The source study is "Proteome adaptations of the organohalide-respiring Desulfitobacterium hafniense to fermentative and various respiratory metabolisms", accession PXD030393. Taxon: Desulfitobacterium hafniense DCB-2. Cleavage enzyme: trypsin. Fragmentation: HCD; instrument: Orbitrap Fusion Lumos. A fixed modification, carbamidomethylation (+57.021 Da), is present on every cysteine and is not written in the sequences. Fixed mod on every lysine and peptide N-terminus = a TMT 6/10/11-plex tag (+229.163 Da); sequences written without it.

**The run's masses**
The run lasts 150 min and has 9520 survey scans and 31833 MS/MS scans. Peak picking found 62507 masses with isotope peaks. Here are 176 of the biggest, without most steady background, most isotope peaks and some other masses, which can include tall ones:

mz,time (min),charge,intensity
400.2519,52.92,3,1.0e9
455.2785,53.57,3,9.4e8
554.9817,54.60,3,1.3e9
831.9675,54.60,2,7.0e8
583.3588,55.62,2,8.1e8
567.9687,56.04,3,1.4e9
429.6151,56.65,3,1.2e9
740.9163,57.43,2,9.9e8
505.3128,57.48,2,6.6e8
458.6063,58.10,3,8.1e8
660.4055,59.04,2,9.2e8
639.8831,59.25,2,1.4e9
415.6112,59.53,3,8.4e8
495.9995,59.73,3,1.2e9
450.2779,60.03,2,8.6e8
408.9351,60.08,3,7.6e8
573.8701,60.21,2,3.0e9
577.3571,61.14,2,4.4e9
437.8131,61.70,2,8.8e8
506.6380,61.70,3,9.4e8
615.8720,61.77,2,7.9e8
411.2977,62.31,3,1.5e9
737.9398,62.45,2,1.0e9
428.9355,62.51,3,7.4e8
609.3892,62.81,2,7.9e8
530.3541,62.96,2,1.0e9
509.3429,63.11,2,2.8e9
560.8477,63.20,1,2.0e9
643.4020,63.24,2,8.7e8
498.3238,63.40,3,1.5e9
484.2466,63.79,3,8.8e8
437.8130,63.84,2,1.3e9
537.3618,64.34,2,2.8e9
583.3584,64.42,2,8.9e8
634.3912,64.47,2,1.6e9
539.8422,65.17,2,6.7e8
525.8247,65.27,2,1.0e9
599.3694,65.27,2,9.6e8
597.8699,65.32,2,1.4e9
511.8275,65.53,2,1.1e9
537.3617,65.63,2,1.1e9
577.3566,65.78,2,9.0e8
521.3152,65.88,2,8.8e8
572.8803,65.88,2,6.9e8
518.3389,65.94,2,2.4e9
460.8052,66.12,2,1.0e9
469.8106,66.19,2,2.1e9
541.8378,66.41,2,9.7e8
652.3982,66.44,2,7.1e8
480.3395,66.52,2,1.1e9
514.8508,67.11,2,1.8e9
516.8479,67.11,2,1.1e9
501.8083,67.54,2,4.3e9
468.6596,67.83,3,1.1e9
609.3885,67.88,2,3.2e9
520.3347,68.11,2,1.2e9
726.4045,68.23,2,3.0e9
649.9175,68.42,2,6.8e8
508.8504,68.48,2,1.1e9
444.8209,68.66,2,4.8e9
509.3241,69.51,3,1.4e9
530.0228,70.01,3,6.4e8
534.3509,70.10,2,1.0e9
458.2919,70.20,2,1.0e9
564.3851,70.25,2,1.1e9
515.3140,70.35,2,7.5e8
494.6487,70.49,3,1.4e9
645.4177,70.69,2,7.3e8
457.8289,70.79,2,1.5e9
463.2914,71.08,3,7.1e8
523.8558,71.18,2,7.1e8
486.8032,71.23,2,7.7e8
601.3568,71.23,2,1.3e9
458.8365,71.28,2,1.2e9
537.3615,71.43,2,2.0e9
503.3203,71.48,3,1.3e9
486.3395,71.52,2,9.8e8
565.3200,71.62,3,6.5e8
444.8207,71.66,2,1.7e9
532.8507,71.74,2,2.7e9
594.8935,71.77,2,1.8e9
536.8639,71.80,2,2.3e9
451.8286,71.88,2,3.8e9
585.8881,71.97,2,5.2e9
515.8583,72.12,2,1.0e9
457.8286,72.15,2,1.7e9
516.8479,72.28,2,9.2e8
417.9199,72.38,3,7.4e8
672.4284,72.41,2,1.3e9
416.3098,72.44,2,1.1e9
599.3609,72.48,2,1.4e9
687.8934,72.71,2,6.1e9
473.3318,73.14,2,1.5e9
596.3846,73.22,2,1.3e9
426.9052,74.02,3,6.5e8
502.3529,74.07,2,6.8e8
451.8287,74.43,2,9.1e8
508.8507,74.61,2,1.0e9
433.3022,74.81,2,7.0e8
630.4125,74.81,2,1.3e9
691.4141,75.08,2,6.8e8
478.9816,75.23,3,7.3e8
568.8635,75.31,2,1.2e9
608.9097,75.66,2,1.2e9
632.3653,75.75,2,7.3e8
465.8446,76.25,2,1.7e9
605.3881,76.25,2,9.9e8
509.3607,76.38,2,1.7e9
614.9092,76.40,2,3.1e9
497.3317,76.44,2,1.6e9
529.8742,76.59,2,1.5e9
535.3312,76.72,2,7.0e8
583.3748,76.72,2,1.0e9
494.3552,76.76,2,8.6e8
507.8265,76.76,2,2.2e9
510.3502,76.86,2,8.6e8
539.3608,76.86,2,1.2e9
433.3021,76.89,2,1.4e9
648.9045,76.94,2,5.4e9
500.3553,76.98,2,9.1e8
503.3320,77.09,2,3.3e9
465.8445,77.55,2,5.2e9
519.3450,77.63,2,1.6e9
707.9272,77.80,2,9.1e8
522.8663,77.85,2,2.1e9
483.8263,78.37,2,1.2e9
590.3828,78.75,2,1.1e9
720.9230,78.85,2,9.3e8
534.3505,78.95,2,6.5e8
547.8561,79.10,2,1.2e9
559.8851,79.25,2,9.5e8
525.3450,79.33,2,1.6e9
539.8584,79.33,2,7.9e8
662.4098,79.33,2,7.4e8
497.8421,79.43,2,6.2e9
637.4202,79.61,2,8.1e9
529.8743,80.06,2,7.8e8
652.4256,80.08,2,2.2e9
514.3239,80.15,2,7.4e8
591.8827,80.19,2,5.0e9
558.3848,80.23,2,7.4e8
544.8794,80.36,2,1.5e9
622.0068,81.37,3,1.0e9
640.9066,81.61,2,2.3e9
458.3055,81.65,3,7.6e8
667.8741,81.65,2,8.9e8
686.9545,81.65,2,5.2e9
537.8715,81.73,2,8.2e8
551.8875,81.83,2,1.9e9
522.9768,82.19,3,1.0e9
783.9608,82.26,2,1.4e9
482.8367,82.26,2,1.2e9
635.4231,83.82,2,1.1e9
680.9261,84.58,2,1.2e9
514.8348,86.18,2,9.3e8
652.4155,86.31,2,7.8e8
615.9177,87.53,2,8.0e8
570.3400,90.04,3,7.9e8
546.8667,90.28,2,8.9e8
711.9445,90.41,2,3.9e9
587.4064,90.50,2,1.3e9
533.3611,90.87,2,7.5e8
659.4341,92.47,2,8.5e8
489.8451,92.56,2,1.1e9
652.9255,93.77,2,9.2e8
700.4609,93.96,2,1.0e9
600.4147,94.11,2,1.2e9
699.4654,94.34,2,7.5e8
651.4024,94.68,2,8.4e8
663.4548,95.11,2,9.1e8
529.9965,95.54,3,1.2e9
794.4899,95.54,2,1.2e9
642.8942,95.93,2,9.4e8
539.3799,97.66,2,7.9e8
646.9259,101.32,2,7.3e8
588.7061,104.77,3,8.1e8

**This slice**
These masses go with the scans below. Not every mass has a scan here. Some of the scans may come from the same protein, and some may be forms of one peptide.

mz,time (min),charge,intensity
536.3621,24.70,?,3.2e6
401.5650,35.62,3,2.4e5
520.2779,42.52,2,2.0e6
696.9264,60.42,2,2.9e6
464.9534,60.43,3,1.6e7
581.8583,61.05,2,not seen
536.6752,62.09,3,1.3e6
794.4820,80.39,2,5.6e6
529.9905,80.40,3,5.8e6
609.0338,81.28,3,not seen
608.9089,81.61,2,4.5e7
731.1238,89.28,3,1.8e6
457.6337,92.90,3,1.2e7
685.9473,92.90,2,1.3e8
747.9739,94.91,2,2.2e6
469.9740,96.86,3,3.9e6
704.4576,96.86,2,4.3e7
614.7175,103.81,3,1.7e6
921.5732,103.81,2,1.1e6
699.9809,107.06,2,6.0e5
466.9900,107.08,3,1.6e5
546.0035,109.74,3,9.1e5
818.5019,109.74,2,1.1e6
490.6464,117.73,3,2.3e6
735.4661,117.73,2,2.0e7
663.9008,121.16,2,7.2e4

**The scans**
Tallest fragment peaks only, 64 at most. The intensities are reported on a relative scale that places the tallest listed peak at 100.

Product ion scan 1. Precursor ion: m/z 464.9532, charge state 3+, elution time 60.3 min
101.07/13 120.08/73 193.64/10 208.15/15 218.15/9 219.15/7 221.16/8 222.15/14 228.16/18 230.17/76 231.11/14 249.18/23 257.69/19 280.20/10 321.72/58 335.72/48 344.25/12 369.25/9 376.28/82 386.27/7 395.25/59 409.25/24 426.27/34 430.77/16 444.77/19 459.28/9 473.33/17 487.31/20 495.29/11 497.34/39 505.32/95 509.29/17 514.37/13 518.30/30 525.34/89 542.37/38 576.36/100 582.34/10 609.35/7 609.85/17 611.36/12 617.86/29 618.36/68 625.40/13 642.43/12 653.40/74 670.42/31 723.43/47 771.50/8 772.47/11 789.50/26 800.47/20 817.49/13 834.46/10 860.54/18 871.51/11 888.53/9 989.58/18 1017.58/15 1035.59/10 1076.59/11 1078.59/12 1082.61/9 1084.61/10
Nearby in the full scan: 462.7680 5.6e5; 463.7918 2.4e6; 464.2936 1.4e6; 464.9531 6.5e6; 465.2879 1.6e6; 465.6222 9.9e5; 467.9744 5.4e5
First choice: RGVQFAEK
Reliability: 99%
Protein: Methyl-accepting chemotaxis sensory transducer (Dhaf_4362, B8FVG5)
Ions assigned:
101.07 Q immonium
120.08 F immonium
193.64 b1++
222.15 b2++
230.17 intact tag
335.72 b4++
376.28 y1
386.27 b1
409.25 b5++
426.27 b2-NH3
444.77 b6++
459.28 parent-NH3+++
487.31 y2-H2O
505.32 y2
509.29 b7++
514.37 a3
525.34 b3-NH3
542.37 b3
576.36 y3
642.43 a4
653.40 b4-NH3
670.42 b4
723.43 y4
789.50 a5
800.47 b5-NH3
817.49 b5
834.46 y5-NH3
860.54 a6
871.51 b6-NH3
888.53 b6
989.58 a7
1017.58 b7

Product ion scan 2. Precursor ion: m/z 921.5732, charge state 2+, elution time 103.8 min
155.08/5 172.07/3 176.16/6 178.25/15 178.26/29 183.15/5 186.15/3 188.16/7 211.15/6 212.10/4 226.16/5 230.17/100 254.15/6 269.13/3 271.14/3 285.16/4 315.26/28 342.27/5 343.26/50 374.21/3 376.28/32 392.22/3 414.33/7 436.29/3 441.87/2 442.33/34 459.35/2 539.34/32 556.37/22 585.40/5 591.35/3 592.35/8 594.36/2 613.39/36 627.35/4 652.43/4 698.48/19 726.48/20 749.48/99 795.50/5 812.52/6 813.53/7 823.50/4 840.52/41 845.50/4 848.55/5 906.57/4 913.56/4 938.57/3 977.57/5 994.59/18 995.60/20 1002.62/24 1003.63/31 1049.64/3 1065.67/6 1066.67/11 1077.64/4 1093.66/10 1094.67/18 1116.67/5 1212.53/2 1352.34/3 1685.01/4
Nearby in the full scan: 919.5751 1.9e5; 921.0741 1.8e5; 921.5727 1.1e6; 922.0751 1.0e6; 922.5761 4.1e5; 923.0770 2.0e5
First choice: LVNGLNPGVPLYK
Reliability: 99%
Protein: Permease (Dhaf_0047, B8FY11)
Ions assigned:
155.08 PG internal
172.07 NG internal
183.15 PL-CO internal
211.15 PL internal
212.10 NP internal
230.17 intact tag
254.15 PGV internal
269.13 NPG internal
271.14 VNG internal
285.16 NGL internal
315.26 a1
343.26 b1
374.21 PLY internal
376.28 y1
414.33 a2
442.33 b2
539.34 y2
556.37 b3
585.40 a4
613.39 b4
627.35 PGVPLY internal
652.43 y3
698.48 a5
726.48 b5
749.48 y4
812.52 a6
823.50 b6-NH3
840.52 b6
848.55 y5
977.57 b8-NH3
994.59 b8
995.60 b8 13C
1002.62 y7
1065.67 a9
1093.66 b9
1116.67 y8

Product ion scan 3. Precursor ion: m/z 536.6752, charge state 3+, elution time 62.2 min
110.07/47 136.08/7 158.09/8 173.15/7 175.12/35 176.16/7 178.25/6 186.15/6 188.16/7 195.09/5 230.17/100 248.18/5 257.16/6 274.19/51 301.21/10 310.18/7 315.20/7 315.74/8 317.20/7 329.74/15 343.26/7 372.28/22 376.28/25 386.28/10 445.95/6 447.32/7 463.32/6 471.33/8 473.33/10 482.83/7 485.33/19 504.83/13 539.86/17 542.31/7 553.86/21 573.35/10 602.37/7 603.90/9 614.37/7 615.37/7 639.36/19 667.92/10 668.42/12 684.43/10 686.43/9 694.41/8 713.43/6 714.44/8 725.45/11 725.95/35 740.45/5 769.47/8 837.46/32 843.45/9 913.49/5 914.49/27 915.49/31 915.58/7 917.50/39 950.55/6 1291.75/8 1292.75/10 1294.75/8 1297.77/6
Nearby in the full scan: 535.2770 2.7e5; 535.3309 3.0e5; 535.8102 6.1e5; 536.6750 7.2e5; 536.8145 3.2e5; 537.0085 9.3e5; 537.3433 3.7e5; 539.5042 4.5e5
First choice: AKLPTHVEVR
Reliability: 99%
Protein: mRNA interferase (Dhaf_1348, B8G286)
Ions assigned:
110.07 H immonium
158.09 y1-NH3
175.12 y1
230.17 intact tag
257.16 y2-NH3
274.19 y2
301.21 b1
329.74 b2++
386.28 b3++
485.33 b5++
553.86 b6++
639.36 y5
667.92 b8++
668.42 b8++ 13C
837.46 y7
950.55 y8

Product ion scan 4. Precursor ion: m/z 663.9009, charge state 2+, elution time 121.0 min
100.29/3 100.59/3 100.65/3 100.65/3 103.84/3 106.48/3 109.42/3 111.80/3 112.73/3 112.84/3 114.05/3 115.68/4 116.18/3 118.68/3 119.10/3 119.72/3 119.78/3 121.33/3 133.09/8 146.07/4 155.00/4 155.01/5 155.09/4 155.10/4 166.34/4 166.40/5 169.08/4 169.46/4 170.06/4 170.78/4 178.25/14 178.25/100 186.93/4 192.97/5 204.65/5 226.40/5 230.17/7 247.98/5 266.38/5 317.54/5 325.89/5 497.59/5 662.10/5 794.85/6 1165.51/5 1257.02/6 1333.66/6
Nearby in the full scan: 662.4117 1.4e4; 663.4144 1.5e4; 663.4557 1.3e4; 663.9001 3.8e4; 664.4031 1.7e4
First choice: unassigned

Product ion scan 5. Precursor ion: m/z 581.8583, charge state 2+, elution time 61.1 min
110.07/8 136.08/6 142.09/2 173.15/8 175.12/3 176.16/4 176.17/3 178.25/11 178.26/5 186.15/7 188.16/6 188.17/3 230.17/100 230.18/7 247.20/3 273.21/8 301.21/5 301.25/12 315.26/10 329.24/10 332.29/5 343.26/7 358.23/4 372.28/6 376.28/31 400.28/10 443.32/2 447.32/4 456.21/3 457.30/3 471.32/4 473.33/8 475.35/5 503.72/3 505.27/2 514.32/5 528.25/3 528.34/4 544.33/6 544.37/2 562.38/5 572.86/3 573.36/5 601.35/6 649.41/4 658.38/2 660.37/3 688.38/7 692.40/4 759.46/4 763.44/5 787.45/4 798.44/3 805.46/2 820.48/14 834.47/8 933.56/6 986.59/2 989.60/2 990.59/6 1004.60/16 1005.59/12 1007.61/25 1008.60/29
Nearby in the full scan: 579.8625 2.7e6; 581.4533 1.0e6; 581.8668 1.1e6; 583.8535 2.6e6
First choice: VAAGCVK
Reliability: 99%
Protein: PF04016 domain protein (Dhaf_4260, B8FUJ5)
Ions assigned:
230.17 intact tag
301.25 a1
329.24 b1
372.28 a2
376.28 y1
400.28 b2
443.32 a3
471.32 b3
475.35 y2
528.34 b4
692.40 y4
763.44 y5
834.47 y6

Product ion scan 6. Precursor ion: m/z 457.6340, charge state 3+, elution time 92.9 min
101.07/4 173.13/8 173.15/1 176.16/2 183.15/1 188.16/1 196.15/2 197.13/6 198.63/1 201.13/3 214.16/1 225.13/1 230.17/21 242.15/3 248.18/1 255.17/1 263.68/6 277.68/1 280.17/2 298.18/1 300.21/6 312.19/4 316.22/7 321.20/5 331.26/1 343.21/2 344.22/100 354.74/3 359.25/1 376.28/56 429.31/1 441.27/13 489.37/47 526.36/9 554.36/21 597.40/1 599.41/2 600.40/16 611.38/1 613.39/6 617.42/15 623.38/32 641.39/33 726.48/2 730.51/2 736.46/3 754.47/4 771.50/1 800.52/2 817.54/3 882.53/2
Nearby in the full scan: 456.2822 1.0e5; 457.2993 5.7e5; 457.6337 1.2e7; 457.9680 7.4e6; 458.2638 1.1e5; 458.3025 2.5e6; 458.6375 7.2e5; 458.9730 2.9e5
First choice: NPLSLQLK
Reliability: 99%
Protein: Binding-protein-dependent transport systems inner membrane component (Dhaf_3019, B8FZY1)
Ions assigned:
101.07 Q immonium
173.13 LS-CO internal
201.13 LS internal
214.16 LQ-CO internal
230.17 intact tag
242.15 LQ internal
280.17 PLS-H2O internal
298.18 PLS internal
316.22 a1
344.22 b1
359.25 y1-NH3
376.28 y1
441.27 b2
489.37 y2
526.36 a3
554.36 b3
599.41 y3-H2O
600.40 y3-NH3
613.39 a4
617.42 y3
623.38 b4-H2O
641.39 b4
726.48 a5
730.51 y4
736.46 b5-H2O
754.47 b5
800.52 y5-NH3
817.54 y5
882.53 b6

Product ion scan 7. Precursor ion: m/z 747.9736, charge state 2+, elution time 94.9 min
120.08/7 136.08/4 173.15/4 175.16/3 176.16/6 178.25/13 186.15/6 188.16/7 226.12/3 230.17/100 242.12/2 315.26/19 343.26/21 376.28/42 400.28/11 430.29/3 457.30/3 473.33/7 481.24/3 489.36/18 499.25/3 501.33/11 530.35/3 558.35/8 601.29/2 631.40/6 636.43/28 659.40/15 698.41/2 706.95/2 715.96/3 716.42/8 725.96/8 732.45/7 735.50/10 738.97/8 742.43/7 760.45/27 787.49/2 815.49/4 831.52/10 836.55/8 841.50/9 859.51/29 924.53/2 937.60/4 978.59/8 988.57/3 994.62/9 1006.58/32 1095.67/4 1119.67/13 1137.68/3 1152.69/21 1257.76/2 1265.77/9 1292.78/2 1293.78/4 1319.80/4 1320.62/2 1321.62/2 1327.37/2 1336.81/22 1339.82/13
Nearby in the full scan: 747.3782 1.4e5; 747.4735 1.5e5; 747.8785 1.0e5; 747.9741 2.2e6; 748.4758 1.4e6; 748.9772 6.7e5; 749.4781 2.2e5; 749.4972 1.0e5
First choice: LGTGTTVFIK
Reliability: 99%
Protein: Oxygen sensor histidine kinase NreB (Dhaf_1193, B8G136)
Ions assigned:
120.08 F immonium
230.17 intact tag
315.26 a1
343.26 b1
376.28 y1
400.28 b2
473.33 a3
489.36 y2
501.33 b3
530.35 a4
558.35 b4
631.40 a5
636.43 y3
659.40 b5
732.45 a6
735.50 y4
738.97 parent-H2O++
742.43 b6-H2O
760.45 b6
831.52 a7
836.55 y5
841.50 b7-H2O
859.51 b7
937.60 y6
978.59 a8
988.57 b8-H2O
994.62 y7
1006.58 b8
1095.67 y8
1119.67 b9
1152.69 y9

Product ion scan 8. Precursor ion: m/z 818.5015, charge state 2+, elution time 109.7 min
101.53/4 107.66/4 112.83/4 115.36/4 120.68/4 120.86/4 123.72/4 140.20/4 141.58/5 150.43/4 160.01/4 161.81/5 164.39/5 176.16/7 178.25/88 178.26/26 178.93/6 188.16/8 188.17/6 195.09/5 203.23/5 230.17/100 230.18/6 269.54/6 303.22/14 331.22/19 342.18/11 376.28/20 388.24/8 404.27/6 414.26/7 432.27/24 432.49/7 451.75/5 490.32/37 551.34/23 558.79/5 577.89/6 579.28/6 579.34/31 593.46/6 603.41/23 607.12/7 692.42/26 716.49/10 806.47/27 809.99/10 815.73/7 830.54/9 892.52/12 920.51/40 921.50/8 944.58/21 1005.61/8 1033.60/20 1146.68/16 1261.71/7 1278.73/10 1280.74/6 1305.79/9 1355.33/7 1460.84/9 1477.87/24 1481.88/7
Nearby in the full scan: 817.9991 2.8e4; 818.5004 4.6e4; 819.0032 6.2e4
First choice: TTFLNNLLNK
Reliability: 99%
Protein: Permease (Dhaf_0047, B8FY11)
Ions assigned:
230.17 intact tag
303.22 a1
331.22 b1
342.18 LNN internal
376.28 y1
404.27 a2
414.26 b2-H2O
432.27 b2
490.32 y2
551.34 a3
579.34 b3
603.41 y3
692.42 b4
716.49 y4
806.47 b5
809.99 parent-NH3++
830.54 y5
892.52 a6
920.51 b6
944.58 y6
1005.61 a7
1033.60 b7
1146.68 b8
1305.79 y9

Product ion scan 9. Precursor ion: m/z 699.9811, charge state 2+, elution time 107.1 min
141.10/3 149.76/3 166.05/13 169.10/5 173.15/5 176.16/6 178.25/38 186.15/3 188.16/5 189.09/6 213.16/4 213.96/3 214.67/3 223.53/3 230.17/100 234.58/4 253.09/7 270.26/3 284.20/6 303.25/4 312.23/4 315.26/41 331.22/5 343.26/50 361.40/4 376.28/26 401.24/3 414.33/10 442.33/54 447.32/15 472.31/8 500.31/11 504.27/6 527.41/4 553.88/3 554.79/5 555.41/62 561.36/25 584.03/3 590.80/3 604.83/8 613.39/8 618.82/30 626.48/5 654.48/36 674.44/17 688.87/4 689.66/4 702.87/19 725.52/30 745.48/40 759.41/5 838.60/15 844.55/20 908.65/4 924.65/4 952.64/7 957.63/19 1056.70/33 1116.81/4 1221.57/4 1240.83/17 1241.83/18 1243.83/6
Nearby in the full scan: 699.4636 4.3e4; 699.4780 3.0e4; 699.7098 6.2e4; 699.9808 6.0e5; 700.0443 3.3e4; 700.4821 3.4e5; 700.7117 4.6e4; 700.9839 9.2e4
First choice: IVLVALNAK
Reliability: 99%
Protein: Radical SAM domain protein (Dhaf_4724, B8FYW7)
Ions assigned:
213.16 VL internal
230.17 intact tag
284.20 LVA internal
312.23 VLV internal
315.26 a1
343.26 b1
376.28 y1
414.33 a2
442.33 b2
447.32 y2
527.41 a3
555.41 b3
561.36 y3
626.48 a4
654.48 b4
674.44 y4
725.52 b5
745.48 y5
838.60 b6
844.55 y6
924.65 a7
952.64 b7
957.63 y7
1056.70 y8

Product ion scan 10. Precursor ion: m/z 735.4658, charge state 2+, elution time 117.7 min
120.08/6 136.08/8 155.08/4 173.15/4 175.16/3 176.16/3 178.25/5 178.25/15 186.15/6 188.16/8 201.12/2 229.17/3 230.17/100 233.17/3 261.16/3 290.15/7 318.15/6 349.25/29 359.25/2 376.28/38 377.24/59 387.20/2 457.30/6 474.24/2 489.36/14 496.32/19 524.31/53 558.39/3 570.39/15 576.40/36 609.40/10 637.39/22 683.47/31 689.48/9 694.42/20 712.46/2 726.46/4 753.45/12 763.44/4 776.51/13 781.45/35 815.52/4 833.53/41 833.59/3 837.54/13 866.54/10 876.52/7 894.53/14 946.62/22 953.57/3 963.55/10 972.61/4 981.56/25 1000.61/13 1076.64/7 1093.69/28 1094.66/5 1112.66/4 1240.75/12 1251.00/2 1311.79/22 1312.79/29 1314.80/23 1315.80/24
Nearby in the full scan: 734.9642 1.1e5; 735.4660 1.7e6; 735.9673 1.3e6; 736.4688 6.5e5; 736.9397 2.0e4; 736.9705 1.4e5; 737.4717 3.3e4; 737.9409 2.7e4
First choice: FFLGSISLK
Reliability: 99%
Protein: UspA domain protein (Dhaf_4616, B8FXL6)
Ions assigned:
120.08 F immonium
201.12 SI internal
230.17 intact tag
233.17 FL-CO internal
261.16 FL internal
349.25 a1
359.25 y1-NH3
376.28 y1
377.24 b1
489.36 y2
496.32 a2
524.31 b2
558.39 y3-H2O
576.40 y3
609.40 a3
637.39 b3
689.48 y4
694.42 b4
726.46 parent-H2O++
753.45 a5
763.44 b5-H2O
776.51 y5
781.45 b5
815.52 y6-H2O
833.53 y6
866.54 a6
876.52 b6-H2O
894.53 b6
946.62 y7
953.57 a7
963.55 b7-H2O
981.56 b7
1076.64 b8-H2O
1093.69 y8
1094.66 b8

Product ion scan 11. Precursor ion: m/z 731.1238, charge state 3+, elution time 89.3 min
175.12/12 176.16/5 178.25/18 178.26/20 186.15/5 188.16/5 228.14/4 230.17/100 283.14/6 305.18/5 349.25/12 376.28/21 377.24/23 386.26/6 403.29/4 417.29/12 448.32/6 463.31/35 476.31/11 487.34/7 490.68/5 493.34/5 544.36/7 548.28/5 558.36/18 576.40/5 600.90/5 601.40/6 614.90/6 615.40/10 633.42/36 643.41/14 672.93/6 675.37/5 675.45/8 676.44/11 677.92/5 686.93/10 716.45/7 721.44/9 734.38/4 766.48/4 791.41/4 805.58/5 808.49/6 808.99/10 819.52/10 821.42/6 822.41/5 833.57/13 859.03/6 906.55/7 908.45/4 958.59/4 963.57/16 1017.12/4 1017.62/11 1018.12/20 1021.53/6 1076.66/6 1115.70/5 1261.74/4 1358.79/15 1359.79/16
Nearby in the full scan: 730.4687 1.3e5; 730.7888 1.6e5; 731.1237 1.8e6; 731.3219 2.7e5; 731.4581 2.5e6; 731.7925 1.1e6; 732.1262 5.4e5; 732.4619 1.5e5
First choice: FVKPANLGSSVGISK
Reliability: 99%
Protein: D-alanine--D-alanine ligase (ddl, B8FWD5)
Ions assigned:
228.14 NL internal
230.17 intact tag
283.14 PAN internal
349.25 a1
376.28 y1
377.24 b1
417.29 b3++
448.32 a2
463.31 y2
476.31 b2
558.36 b6++
576.40 y3
614.90 b7++
633.42 y4
643.41 b8++
677.92 b9-H2O++
686.93 b9++
721.44 b10-H2O++
805.58 a3
808.49 b12++
808.99 b12++ 13C
819.52 y6
833.57 b3
906.55 y7
963.57 y8
1076.66 y9
1115.70 b6
1261.74 y11
1358.79 y12
1359.79 y12 13C

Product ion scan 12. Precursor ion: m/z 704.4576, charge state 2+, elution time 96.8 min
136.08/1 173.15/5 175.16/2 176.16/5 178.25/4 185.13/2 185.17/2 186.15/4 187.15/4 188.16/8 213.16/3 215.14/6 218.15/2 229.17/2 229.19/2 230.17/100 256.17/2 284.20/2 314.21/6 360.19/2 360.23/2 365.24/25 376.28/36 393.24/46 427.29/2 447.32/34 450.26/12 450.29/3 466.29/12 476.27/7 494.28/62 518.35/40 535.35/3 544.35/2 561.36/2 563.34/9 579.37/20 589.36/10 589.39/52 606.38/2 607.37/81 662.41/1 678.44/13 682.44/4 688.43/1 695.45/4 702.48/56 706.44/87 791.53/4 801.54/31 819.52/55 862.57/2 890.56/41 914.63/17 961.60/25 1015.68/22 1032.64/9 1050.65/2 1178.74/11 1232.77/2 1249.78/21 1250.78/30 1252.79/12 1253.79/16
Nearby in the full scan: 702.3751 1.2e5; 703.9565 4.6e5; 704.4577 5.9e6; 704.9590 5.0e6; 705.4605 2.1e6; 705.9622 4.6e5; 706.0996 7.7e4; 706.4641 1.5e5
First choice: YTLVLAAAK
Reliability: 99%
Protein: DNA-directed RNA polymerase subunit omega (rpoZ, B8FSC1)
Ions assigned:
136.08 Y immonium
185.13 LA internal
185.17 LV-CO internal
187.15 TL-CO internal
213.16 LV internal
215.14 TL internal
230.17 intact tag
256.17 LAA internal
284.20 VLA internal
314.21 TLV internal
365.24 a1
376.28 y1
393.24 b1
427.29 TLVL internal
447.32 y2
466.29 a2
476.27 b2-H2O
494.28 b2
518.35 y3
579.37 a3
589.36 b3-H2O
589.39 y4
607.37 b3
678.44 a4
688.43 b4-H2O
695.45 parent-H2O++
702.48 y5
706.44 b4
791.53 a5
801.54 y6
819.52 b5
862.57 a6
890.56 b6
914.63 y7
961.60 b7
1015.68 y8
1032.64 b8

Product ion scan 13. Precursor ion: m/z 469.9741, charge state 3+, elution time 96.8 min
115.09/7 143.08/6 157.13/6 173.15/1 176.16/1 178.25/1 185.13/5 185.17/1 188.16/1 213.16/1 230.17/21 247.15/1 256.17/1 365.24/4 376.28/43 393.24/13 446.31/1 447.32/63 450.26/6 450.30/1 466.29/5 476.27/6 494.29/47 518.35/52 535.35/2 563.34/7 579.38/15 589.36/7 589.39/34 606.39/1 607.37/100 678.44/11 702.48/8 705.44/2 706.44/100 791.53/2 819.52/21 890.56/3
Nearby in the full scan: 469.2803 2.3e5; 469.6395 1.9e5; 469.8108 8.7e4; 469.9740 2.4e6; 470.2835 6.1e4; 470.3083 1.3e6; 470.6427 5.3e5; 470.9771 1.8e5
Same neutral mass as scan 12, in a different charge state and at about the same time. The peaks in common include scan 12's b4, b5, b6, y1, y2, y3, y4 and y5.
First choice: YTLVLAAAK
Reliability: 99%
Protein: DNA-directed RNA polymerase subunit omega (rpoZ, B8FSC1)
Ions assigned:
115.09 AA-CO internal
143.08 AA internal
157.13 LA-CO internal
185.13 LA internal
185.17 LV-CO internal
213.16 LV internal
230.17 intact tag
256.17 LAA internal
365.24 a1
376.28 y1
393.24 b1
447.32 y2
466.29 a2
476.27 b2-H2O
494.29 b2
518.35 y3
579.38 a3
589.36 b3-H2O
589.39 y4
607.37 b3
678.44 a4
702.48 y5
706.44 b4
791.53 a5
819.52 b5
890.56 b6

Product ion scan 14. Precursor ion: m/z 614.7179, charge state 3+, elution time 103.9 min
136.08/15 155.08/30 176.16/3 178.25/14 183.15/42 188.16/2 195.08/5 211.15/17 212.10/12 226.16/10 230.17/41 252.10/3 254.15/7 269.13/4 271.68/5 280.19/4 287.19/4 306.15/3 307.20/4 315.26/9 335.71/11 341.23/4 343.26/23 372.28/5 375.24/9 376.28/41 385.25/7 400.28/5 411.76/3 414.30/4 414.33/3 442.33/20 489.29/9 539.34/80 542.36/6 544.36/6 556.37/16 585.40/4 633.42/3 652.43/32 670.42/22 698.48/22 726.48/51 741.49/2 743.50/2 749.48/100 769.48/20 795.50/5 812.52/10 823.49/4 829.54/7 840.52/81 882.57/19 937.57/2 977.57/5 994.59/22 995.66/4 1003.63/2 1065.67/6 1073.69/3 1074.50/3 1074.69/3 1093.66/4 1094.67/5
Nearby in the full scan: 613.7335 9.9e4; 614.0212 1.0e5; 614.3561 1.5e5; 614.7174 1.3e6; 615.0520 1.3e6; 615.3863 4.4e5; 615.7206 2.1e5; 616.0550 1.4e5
Same neutral mass as scan 2, at another charge and at about the same time. Shared peaks include that scan's b5, b6, b8, b9, y1, y2, y3 and y4.
First choice: LVNGLNPGVPLYK
Reliability: 99%
Protein: Permease (Dhaf_0047, B8FY11)
Ions assigned:
136.08 Y immonium
155.08 PG internal
183.15 PL-CO internal
211.15 PL internal
212.10 NP internal
230.17 intact tag
254.15 PGV internal
269.13 NPG internal
315.26 a1
343.26 b1
375.24 y4++
376.28 y1
414.33 a2
442.33 b2
539.34 y2
556.37 b3
652.43 y3
698.48 a5
726.48 b5
749.48 y4
812.52 a6
823.49 b6-NH3
840.52 b6
937.57 b7
977.57 b8-NH3
994.59 b8
1065.67 a9
1093.66 b9
1094.67 b9 13C

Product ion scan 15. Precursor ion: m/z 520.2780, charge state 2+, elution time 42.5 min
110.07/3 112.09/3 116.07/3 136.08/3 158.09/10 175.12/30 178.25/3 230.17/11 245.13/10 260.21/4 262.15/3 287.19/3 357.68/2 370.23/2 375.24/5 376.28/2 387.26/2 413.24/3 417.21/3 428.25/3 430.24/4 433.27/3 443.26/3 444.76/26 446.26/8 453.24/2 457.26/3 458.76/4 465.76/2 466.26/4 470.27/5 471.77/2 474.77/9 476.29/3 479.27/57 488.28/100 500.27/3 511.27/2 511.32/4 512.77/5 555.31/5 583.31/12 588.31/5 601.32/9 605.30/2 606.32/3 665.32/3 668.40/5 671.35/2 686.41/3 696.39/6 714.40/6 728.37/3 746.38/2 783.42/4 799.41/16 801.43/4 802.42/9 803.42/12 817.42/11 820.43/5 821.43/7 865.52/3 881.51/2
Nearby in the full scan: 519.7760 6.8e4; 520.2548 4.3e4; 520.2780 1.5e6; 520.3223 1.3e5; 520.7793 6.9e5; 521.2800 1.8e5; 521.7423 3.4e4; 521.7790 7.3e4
First choice: GM[Dioxidation]NTLSR
Reliability: 40%
Protein: UspA domain protein (Dhaf_4616, B8FXL6), if the peptide is right
Ions assigned:
112.09 R-NH3 immonium
158.09 y1-NH3
175.12 y1
230.17 intact tag
245.13 y2-NH3
262.15 y2
287.19 b1
375.24 y3
476.29 y4
511.27 parent-H2O++
665.32 b4

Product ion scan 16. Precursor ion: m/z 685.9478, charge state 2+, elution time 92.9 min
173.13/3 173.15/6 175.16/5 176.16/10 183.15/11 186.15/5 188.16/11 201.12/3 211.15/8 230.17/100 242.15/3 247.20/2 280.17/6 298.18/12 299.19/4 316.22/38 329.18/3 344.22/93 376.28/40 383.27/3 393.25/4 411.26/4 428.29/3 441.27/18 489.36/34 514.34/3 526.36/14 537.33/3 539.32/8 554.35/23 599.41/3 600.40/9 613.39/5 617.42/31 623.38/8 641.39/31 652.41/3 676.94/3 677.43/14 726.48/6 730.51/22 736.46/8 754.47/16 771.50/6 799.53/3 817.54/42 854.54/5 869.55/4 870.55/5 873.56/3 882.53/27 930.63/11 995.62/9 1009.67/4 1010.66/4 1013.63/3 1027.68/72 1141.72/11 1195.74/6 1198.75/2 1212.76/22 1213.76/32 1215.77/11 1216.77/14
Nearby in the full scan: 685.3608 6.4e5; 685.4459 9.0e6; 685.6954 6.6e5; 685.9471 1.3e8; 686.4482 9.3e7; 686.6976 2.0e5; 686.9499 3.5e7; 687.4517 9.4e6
Same neutral mass as scan 6, in a different charge state and at about the same time. The peaks in common include scan 6's b4, b5, b6, y1, y2, y3, y4 and y5.
First choice: NPLSLQLK
Reliability: 99%
Protein: Binding-protein-dependent transport systems inner membrane component (Dhaf_3019, B8FZY1)
Ions assigned:
173.13 LS-CO internal
183.15 PL-CO internal
201.12 LS internal
211.15 PL internal
230.17 intact tag
242.15 LQ internal
280.17 PLS-H2O internal
298.18 PLS internal
316.22 a1
329.18 SLQ internal
344.22 b1
376.28 y1
411.26 PLSL internal
441.27 b2
489.36 y2
514.34 y7++
526.36 a3
537.33 b3-NH3
539.32 PLSLQ internal
554.35 b3
599.41 y3-H2O
600.40 y3-NH3
613.39 a4
617.42 y3
623.38 b4-H2O
641.39 b4
652.41 PLSLQL internal
676.94 parent-H2O++
677.43 parent-NH3++
726.48 a5
730.51 y4
736.46 b5-H2O
754.47 b5
799.53 y5-H2O
817.54 y5
854.54 a6
882.53 b6
930.63 y6
995.62 b7
1009.67 y7-H2O
1010.66 y7-NH3
1027.68 y7

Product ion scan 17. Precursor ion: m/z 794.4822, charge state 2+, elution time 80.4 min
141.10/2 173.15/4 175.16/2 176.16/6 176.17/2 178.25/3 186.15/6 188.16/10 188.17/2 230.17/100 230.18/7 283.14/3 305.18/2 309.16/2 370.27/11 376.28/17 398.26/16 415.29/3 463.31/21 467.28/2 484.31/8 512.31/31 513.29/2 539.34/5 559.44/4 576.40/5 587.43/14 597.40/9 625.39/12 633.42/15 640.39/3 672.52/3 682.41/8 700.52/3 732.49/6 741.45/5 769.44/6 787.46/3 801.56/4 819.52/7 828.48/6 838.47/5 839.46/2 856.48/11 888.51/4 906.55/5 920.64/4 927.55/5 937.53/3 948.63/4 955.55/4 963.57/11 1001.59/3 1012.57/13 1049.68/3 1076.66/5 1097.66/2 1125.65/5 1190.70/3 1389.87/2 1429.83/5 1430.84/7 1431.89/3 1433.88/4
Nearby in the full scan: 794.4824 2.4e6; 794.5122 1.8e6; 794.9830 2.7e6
Against scan 11, the neutral mass is about 603.40 Da lighter. Shared peaks include that scan's y1, y2, y3, y4, y6, y7, y8 and y9. Shifted by that mass: that scan's b6 to 512.31 (b3 here).
First choice: PANLGSSVGISK
Reliability: 99%
Protein: D-alanine--D-alanine ligase (ddl, B8FWD5)
Ions assigned:
230.17 intact tag
370.27 a2
376.28 y1
398.26 b2
463.31 y2
484.31 a3
512.31 b3
576.40 y3
597.40 a4
625.39 b4
633.42 y4
682.41 b5
732.49 y5
741.45 a6
769.44 b6
819.52 y6
828.48 a7
838.47 b7-H2O
839.46 b7-NH3
856.48 b7
906.55 y7
927.55 a8
937.53 b8-H2O
955.55 b8
963.57 y8
1012.57 b9
1076.66 y9
1097.66 a10
1125.65 b10
1190.70 y10

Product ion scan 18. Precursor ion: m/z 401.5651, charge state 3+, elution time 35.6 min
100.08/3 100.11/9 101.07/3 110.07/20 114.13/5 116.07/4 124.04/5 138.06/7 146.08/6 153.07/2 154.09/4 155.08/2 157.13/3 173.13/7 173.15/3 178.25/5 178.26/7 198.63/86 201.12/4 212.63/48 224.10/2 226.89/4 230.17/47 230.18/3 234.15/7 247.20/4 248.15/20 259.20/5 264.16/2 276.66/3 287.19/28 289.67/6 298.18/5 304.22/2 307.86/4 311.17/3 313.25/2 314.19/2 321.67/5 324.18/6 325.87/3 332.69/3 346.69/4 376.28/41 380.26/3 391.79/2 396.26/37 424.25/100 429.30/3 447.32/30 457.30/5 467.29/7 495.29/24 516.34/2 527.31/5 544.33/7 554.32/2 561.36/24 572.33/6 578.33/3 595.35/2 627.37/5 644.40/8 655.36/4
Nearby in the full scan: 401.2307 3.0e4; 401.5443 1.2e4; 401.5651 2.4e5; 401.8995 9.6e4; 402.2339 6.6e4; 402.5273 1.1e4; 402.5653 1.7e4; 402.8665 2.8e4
First choice: GHAM[Oxidation]NAK
Reliability: 99%
Protein: Acetaldehyde dehydrogenase (Acetylating) (Dhaf_4892, B8G0F0)
Ions assigned:
110.07 H immonium
212.63 b2++
230.17 intact tag
248.15 b3++
259.20 a1
287.19 b1
321.67 b4++
376.28 y1
396.26 a2
424.25 b2
429.30 y2-H2O
447.32 y2
467.29 a3
495.29 b3
544.33 y3-NH3
561.36 y3
578.33 b4-CH4SO
644.40 y4-CH4SO

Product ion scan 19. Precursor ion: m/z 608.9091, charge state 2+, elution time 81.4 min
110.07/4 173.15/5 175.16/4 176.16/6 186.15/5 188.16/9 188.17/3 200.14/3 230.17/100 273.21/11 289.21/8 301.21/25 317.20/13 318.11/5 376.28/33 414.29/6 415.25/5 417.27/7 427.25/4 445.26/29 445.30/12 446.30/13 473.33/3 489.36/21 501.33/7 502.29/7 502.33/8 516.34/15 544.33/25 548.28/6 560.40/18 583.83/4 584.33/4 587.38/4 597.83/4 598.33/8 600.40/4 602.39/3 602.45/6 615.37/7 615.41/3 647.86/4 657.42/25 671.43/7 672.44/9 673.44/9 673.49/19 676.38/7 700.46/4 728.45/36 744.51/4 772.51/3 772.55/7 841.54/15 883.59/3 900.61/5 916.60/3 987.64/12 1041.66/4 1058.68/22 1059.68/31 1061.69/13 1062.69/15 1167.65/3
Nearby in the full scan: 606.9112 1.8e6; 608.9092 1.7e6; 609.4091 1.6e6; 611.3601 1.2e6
First choice: SQVLALK
Reliability: 99%
Protein: Binding-protein-dependent transport systems inner membrane component (Dhaf_3019, B8FZY1)
Ions assigned:
230.17 intact tag
289.21 a1
317.20 b1
376.28 y1
417.27 a2
427.25 b2-H2O
445.26 b2
489.36 y2
516.34 a3
544.33 b3
560.40 y3
600.40 parent-NH3++
657.42 b4
673.49 y4
700.46 a5
728.45 b5
772.55 y5
841.54 b6
883.59 y6-NH3
900.61 y6

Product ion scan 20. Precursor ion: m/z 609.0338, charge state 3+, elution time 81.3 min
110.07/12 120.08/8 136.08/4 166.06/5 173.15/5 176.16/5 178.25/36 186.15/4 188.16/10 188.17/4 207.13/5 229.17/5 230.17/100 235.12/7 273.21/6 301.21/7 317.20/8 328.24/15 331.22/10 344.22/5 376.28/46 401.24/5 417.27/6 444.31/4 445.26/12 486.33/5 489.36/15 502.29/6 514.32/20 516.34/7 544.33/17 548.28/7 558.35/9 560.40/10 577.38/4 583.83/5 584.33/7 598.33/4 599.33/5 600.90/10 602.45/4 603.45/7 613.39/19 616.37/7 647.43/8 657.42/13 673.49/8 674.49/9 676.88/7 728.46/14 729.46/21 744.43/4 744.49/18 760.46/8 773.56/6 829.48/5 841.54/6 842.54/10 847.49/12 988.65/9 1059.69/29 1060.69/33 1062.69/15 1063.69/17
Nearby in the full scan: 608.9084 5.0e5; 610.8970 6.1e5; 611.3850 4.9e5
First choice: NGIVFSPHPSALK
Reliability: 99%
Protein: Acetaldehyde dehydrogenase (Acetylating) (Dhaf_4892, B8G0F0)
Ions assigned:
110.07 H immonium
120.08 F immonium
230.17 intact tag
344.22 b1
376.28 y1
401.24 b2
486.33 a3
489.36 y2
514.32 b3
560.40 y3
613.39 b4
647.43 y4
744.49 y5
760.46 b5
829.48 b6-H2O
847.49 b6

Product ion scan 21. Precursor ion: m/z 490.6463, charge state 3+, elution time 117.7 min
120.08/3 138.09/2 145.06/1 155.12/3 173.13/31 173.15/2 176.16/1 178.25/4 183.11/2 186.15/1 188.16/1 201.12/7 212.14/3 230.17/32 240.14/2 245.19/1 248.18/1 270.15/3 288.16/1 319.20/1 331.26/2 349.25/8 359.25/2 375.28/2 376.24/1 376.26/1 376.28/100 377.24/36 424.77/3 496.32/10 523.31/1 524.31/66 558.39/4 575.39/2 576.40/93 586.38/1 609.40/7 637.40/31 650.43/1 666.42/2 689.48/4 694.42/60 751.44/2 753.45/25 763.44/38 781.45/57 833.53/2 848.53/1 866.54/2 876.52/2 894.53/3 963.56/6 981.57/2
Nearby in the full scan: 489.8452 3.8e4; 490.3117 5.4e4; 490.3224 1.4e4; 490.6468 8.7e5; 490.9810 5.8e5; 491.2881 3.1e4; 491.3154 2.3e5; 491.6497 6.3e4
Same neutral mass as scan 10, at another charge and at about the same time. Recurring here: that scan's b4, b5, b6, b7, y1, y3, y4 and y6.
First choice: FFLGSISLK
Reliability: 99%
Protein: UspA domain protein (Dhaf_4616, B8FXL6)
Ions assigned:
120.08 F immonium
145.06 GS internal
173.13 SI-CO internal
183.11 SI-H2O internal
201.12 SI internal
230.17 intact tag
245.19 y2++
270.15 SIS-H2O internal
288.16 SIS internal
349.25 a1
359.25 y1-NH3
376.28 y1
377.24 b1
496.32 a2
524.31 b2
558.39 y3-H2O
576.40 y3
609.40 a3
637.40 b3
666.42 a4
689.48 y4
694.42 b4
753.45 a5
763.44 b5-H2O
781.45 b5
833.53 y6
866.54 a6
876.52 b6-H2O
894.53 b6
963.56 b7-H2O
981.57 b7

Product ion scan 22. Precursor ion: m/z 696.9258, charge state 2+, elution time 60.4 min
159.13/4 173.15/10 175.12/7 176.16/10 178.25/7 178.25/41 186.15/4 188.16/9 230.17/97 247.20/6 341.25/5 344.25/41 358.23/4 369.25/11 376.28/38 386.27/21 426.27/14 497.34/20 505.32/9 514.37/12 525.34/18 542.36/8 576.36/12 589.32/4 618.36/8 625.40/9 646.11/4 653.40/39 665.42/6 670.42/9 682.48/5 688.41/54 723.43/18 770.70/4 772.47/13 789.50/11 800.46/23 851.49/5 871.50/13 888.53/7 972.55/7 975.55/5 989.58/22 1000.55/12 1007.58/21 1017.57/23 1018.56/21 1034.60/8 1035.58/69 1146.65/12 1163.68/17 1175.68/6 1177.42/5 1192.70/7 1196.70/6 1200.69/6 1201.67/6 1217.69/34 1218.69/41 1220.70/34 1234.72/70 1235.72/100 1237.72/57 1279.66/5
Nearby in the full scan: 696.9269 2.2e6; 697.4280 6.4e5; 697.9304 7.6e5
Same neutral mass as scan 1, in a different charge state and at about the same time. Shared peaks include scan 1's b3, b4, b6, b7, y1, y2, y3 and y4.
First choice: RGVQFAEK
Reliability: 99%
Protein: Methyl-accepting chemotaxis sensory transducer (Dhaf_4362, B8FVG5)
Ions assigned:
230.17 intact tag
376.28 y1
386.27 b1
426.27 b2-NH3
505.32 y2
514.37 a3
525.34 b3-NH3
542.36 b3
576.36 y3
653.40 b4-NH3
670.42 b4
688.41 parent-NH3++
723.43 y4
800.46 b5-NH3
851.49 y5
871.50 b6-NH3
888.53 b6
989.58 a7
1000.55 b7-NH3
1007.58 y7
1017.57 b7

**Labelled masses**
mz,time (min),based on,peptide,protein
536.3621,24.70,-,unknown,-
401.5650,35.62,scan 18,GHAM[Oxidation]NAK,Acetaldehyde dehydrogenase (Acetylating) (B8G0F0)
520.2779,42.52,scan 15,GM[Dioxidation]NTLSR (only a guess),"UspA domain protein (B8FXL6), if the peptide is right"
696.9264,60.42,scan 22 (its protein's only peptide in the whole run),RGVQFAEK,Methyl-accepting chemotaxis sensory transducer (B8FVG5) (rests on one peptide)
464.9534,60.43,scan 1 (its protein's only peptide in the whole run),RGVQFAEK,Methyl-accepting chemotaxis sensory transducer (B8FVG5) (rests on one peptide)
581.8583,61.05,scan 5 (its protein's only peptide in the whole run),VAAGCVK,PF04016 domain protein (B8FUJ5) (rests on one peptide)
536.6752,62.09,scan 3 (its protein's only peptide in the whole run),AKLPTHVEVR,mRNA interferase (B8G286) (rests on one peptide)
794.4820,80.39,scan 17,PANLGSSVGISK,ddl
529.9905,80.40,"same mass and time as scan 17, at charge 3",PANLGSSVGISK,ddl
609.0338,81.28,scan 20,NGIVFSPHPSALK,Acetaldehyde dehydrogenase (Acetylating) (B8G0F0)
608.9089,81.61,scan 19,SQVLALK,Binding-protein-dependent transport systems inner membrane component (B8FZY1)
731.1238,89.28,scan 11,FVKPANLGSSVGISK,ddl
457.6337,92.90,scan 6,NPLSLQLK,Binding-protein-dependent transport systems inner membrane component (B8FZY1)
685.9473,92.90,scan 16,NPLSLQLK,Binding-protein-dependent transport systems inner membrane component (B8FZY1)
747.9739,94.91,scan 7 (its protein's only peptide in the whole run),LGTGTTVFIK,Oxygen sensor histidine kinase NreB (B8G136) (rests on one peptide)
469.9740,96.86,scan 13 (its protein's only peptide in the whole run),YTLVLAAAK,rpoZ (rests on one peptide)
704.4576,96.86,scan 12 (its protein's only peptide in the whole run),YTLVLAAAK,rpoZ (rests on one peptide)
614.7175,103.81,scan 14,LVNGLNPGVPLYK,Permease (B8FY11)
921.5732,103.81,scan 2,LVNGLNPGVPLYK,Permease (B8FY11)
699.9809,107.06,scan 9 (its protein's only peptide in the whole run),IVLVALNAK,Radical SAM domain protein (B8FYW7) (rests on one peptide)
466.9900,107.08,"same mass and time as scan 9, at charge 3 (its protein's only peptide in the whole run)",IVLVALNAK,Radical SAM domain protein (B8FYW7) (rests on one peptide)
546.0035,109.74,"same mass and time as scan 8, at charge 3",TTFLNNLLNK,Permease (B8FY11)
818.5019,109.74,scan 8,TTFLNNLLNK,Permease (B8FY11)
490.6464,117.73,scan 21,FFLGSISLK,UspA domain protein (B8FXL6)
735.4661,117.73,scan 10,FFLGSISLK,UspA domain protein (B8FXL6)
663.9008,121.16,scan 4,unknown,-

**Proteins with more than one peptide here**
- Scans 2, 8 and 14: 2 peptides of Permease (Dhaf_0047, B8FY11). These scans cover residues 17-26 and 164-176 of its 524 residues.
- Scans 6, 16 and 19: 2 peptides of Binding-protein-dependent transport systems inner membrane component (Dhaf_3019, B8FZY1). These scans cover residues 5-12 and 229-235 of its 347 residues.
- Scans 11 and 17: 2 peptides of D-alanine--D-alanine ligase (ddl, B8FWD5). These scans cover residues 181-195 of its 361 residues.
- Scans 18 and 20: 2 peptides of Acetaldehyde dehydrogenase (Acetylating) (Dhaf_4892, B8G0F0). These scans cover residues 137-149 and 295-301 of its 495 residues.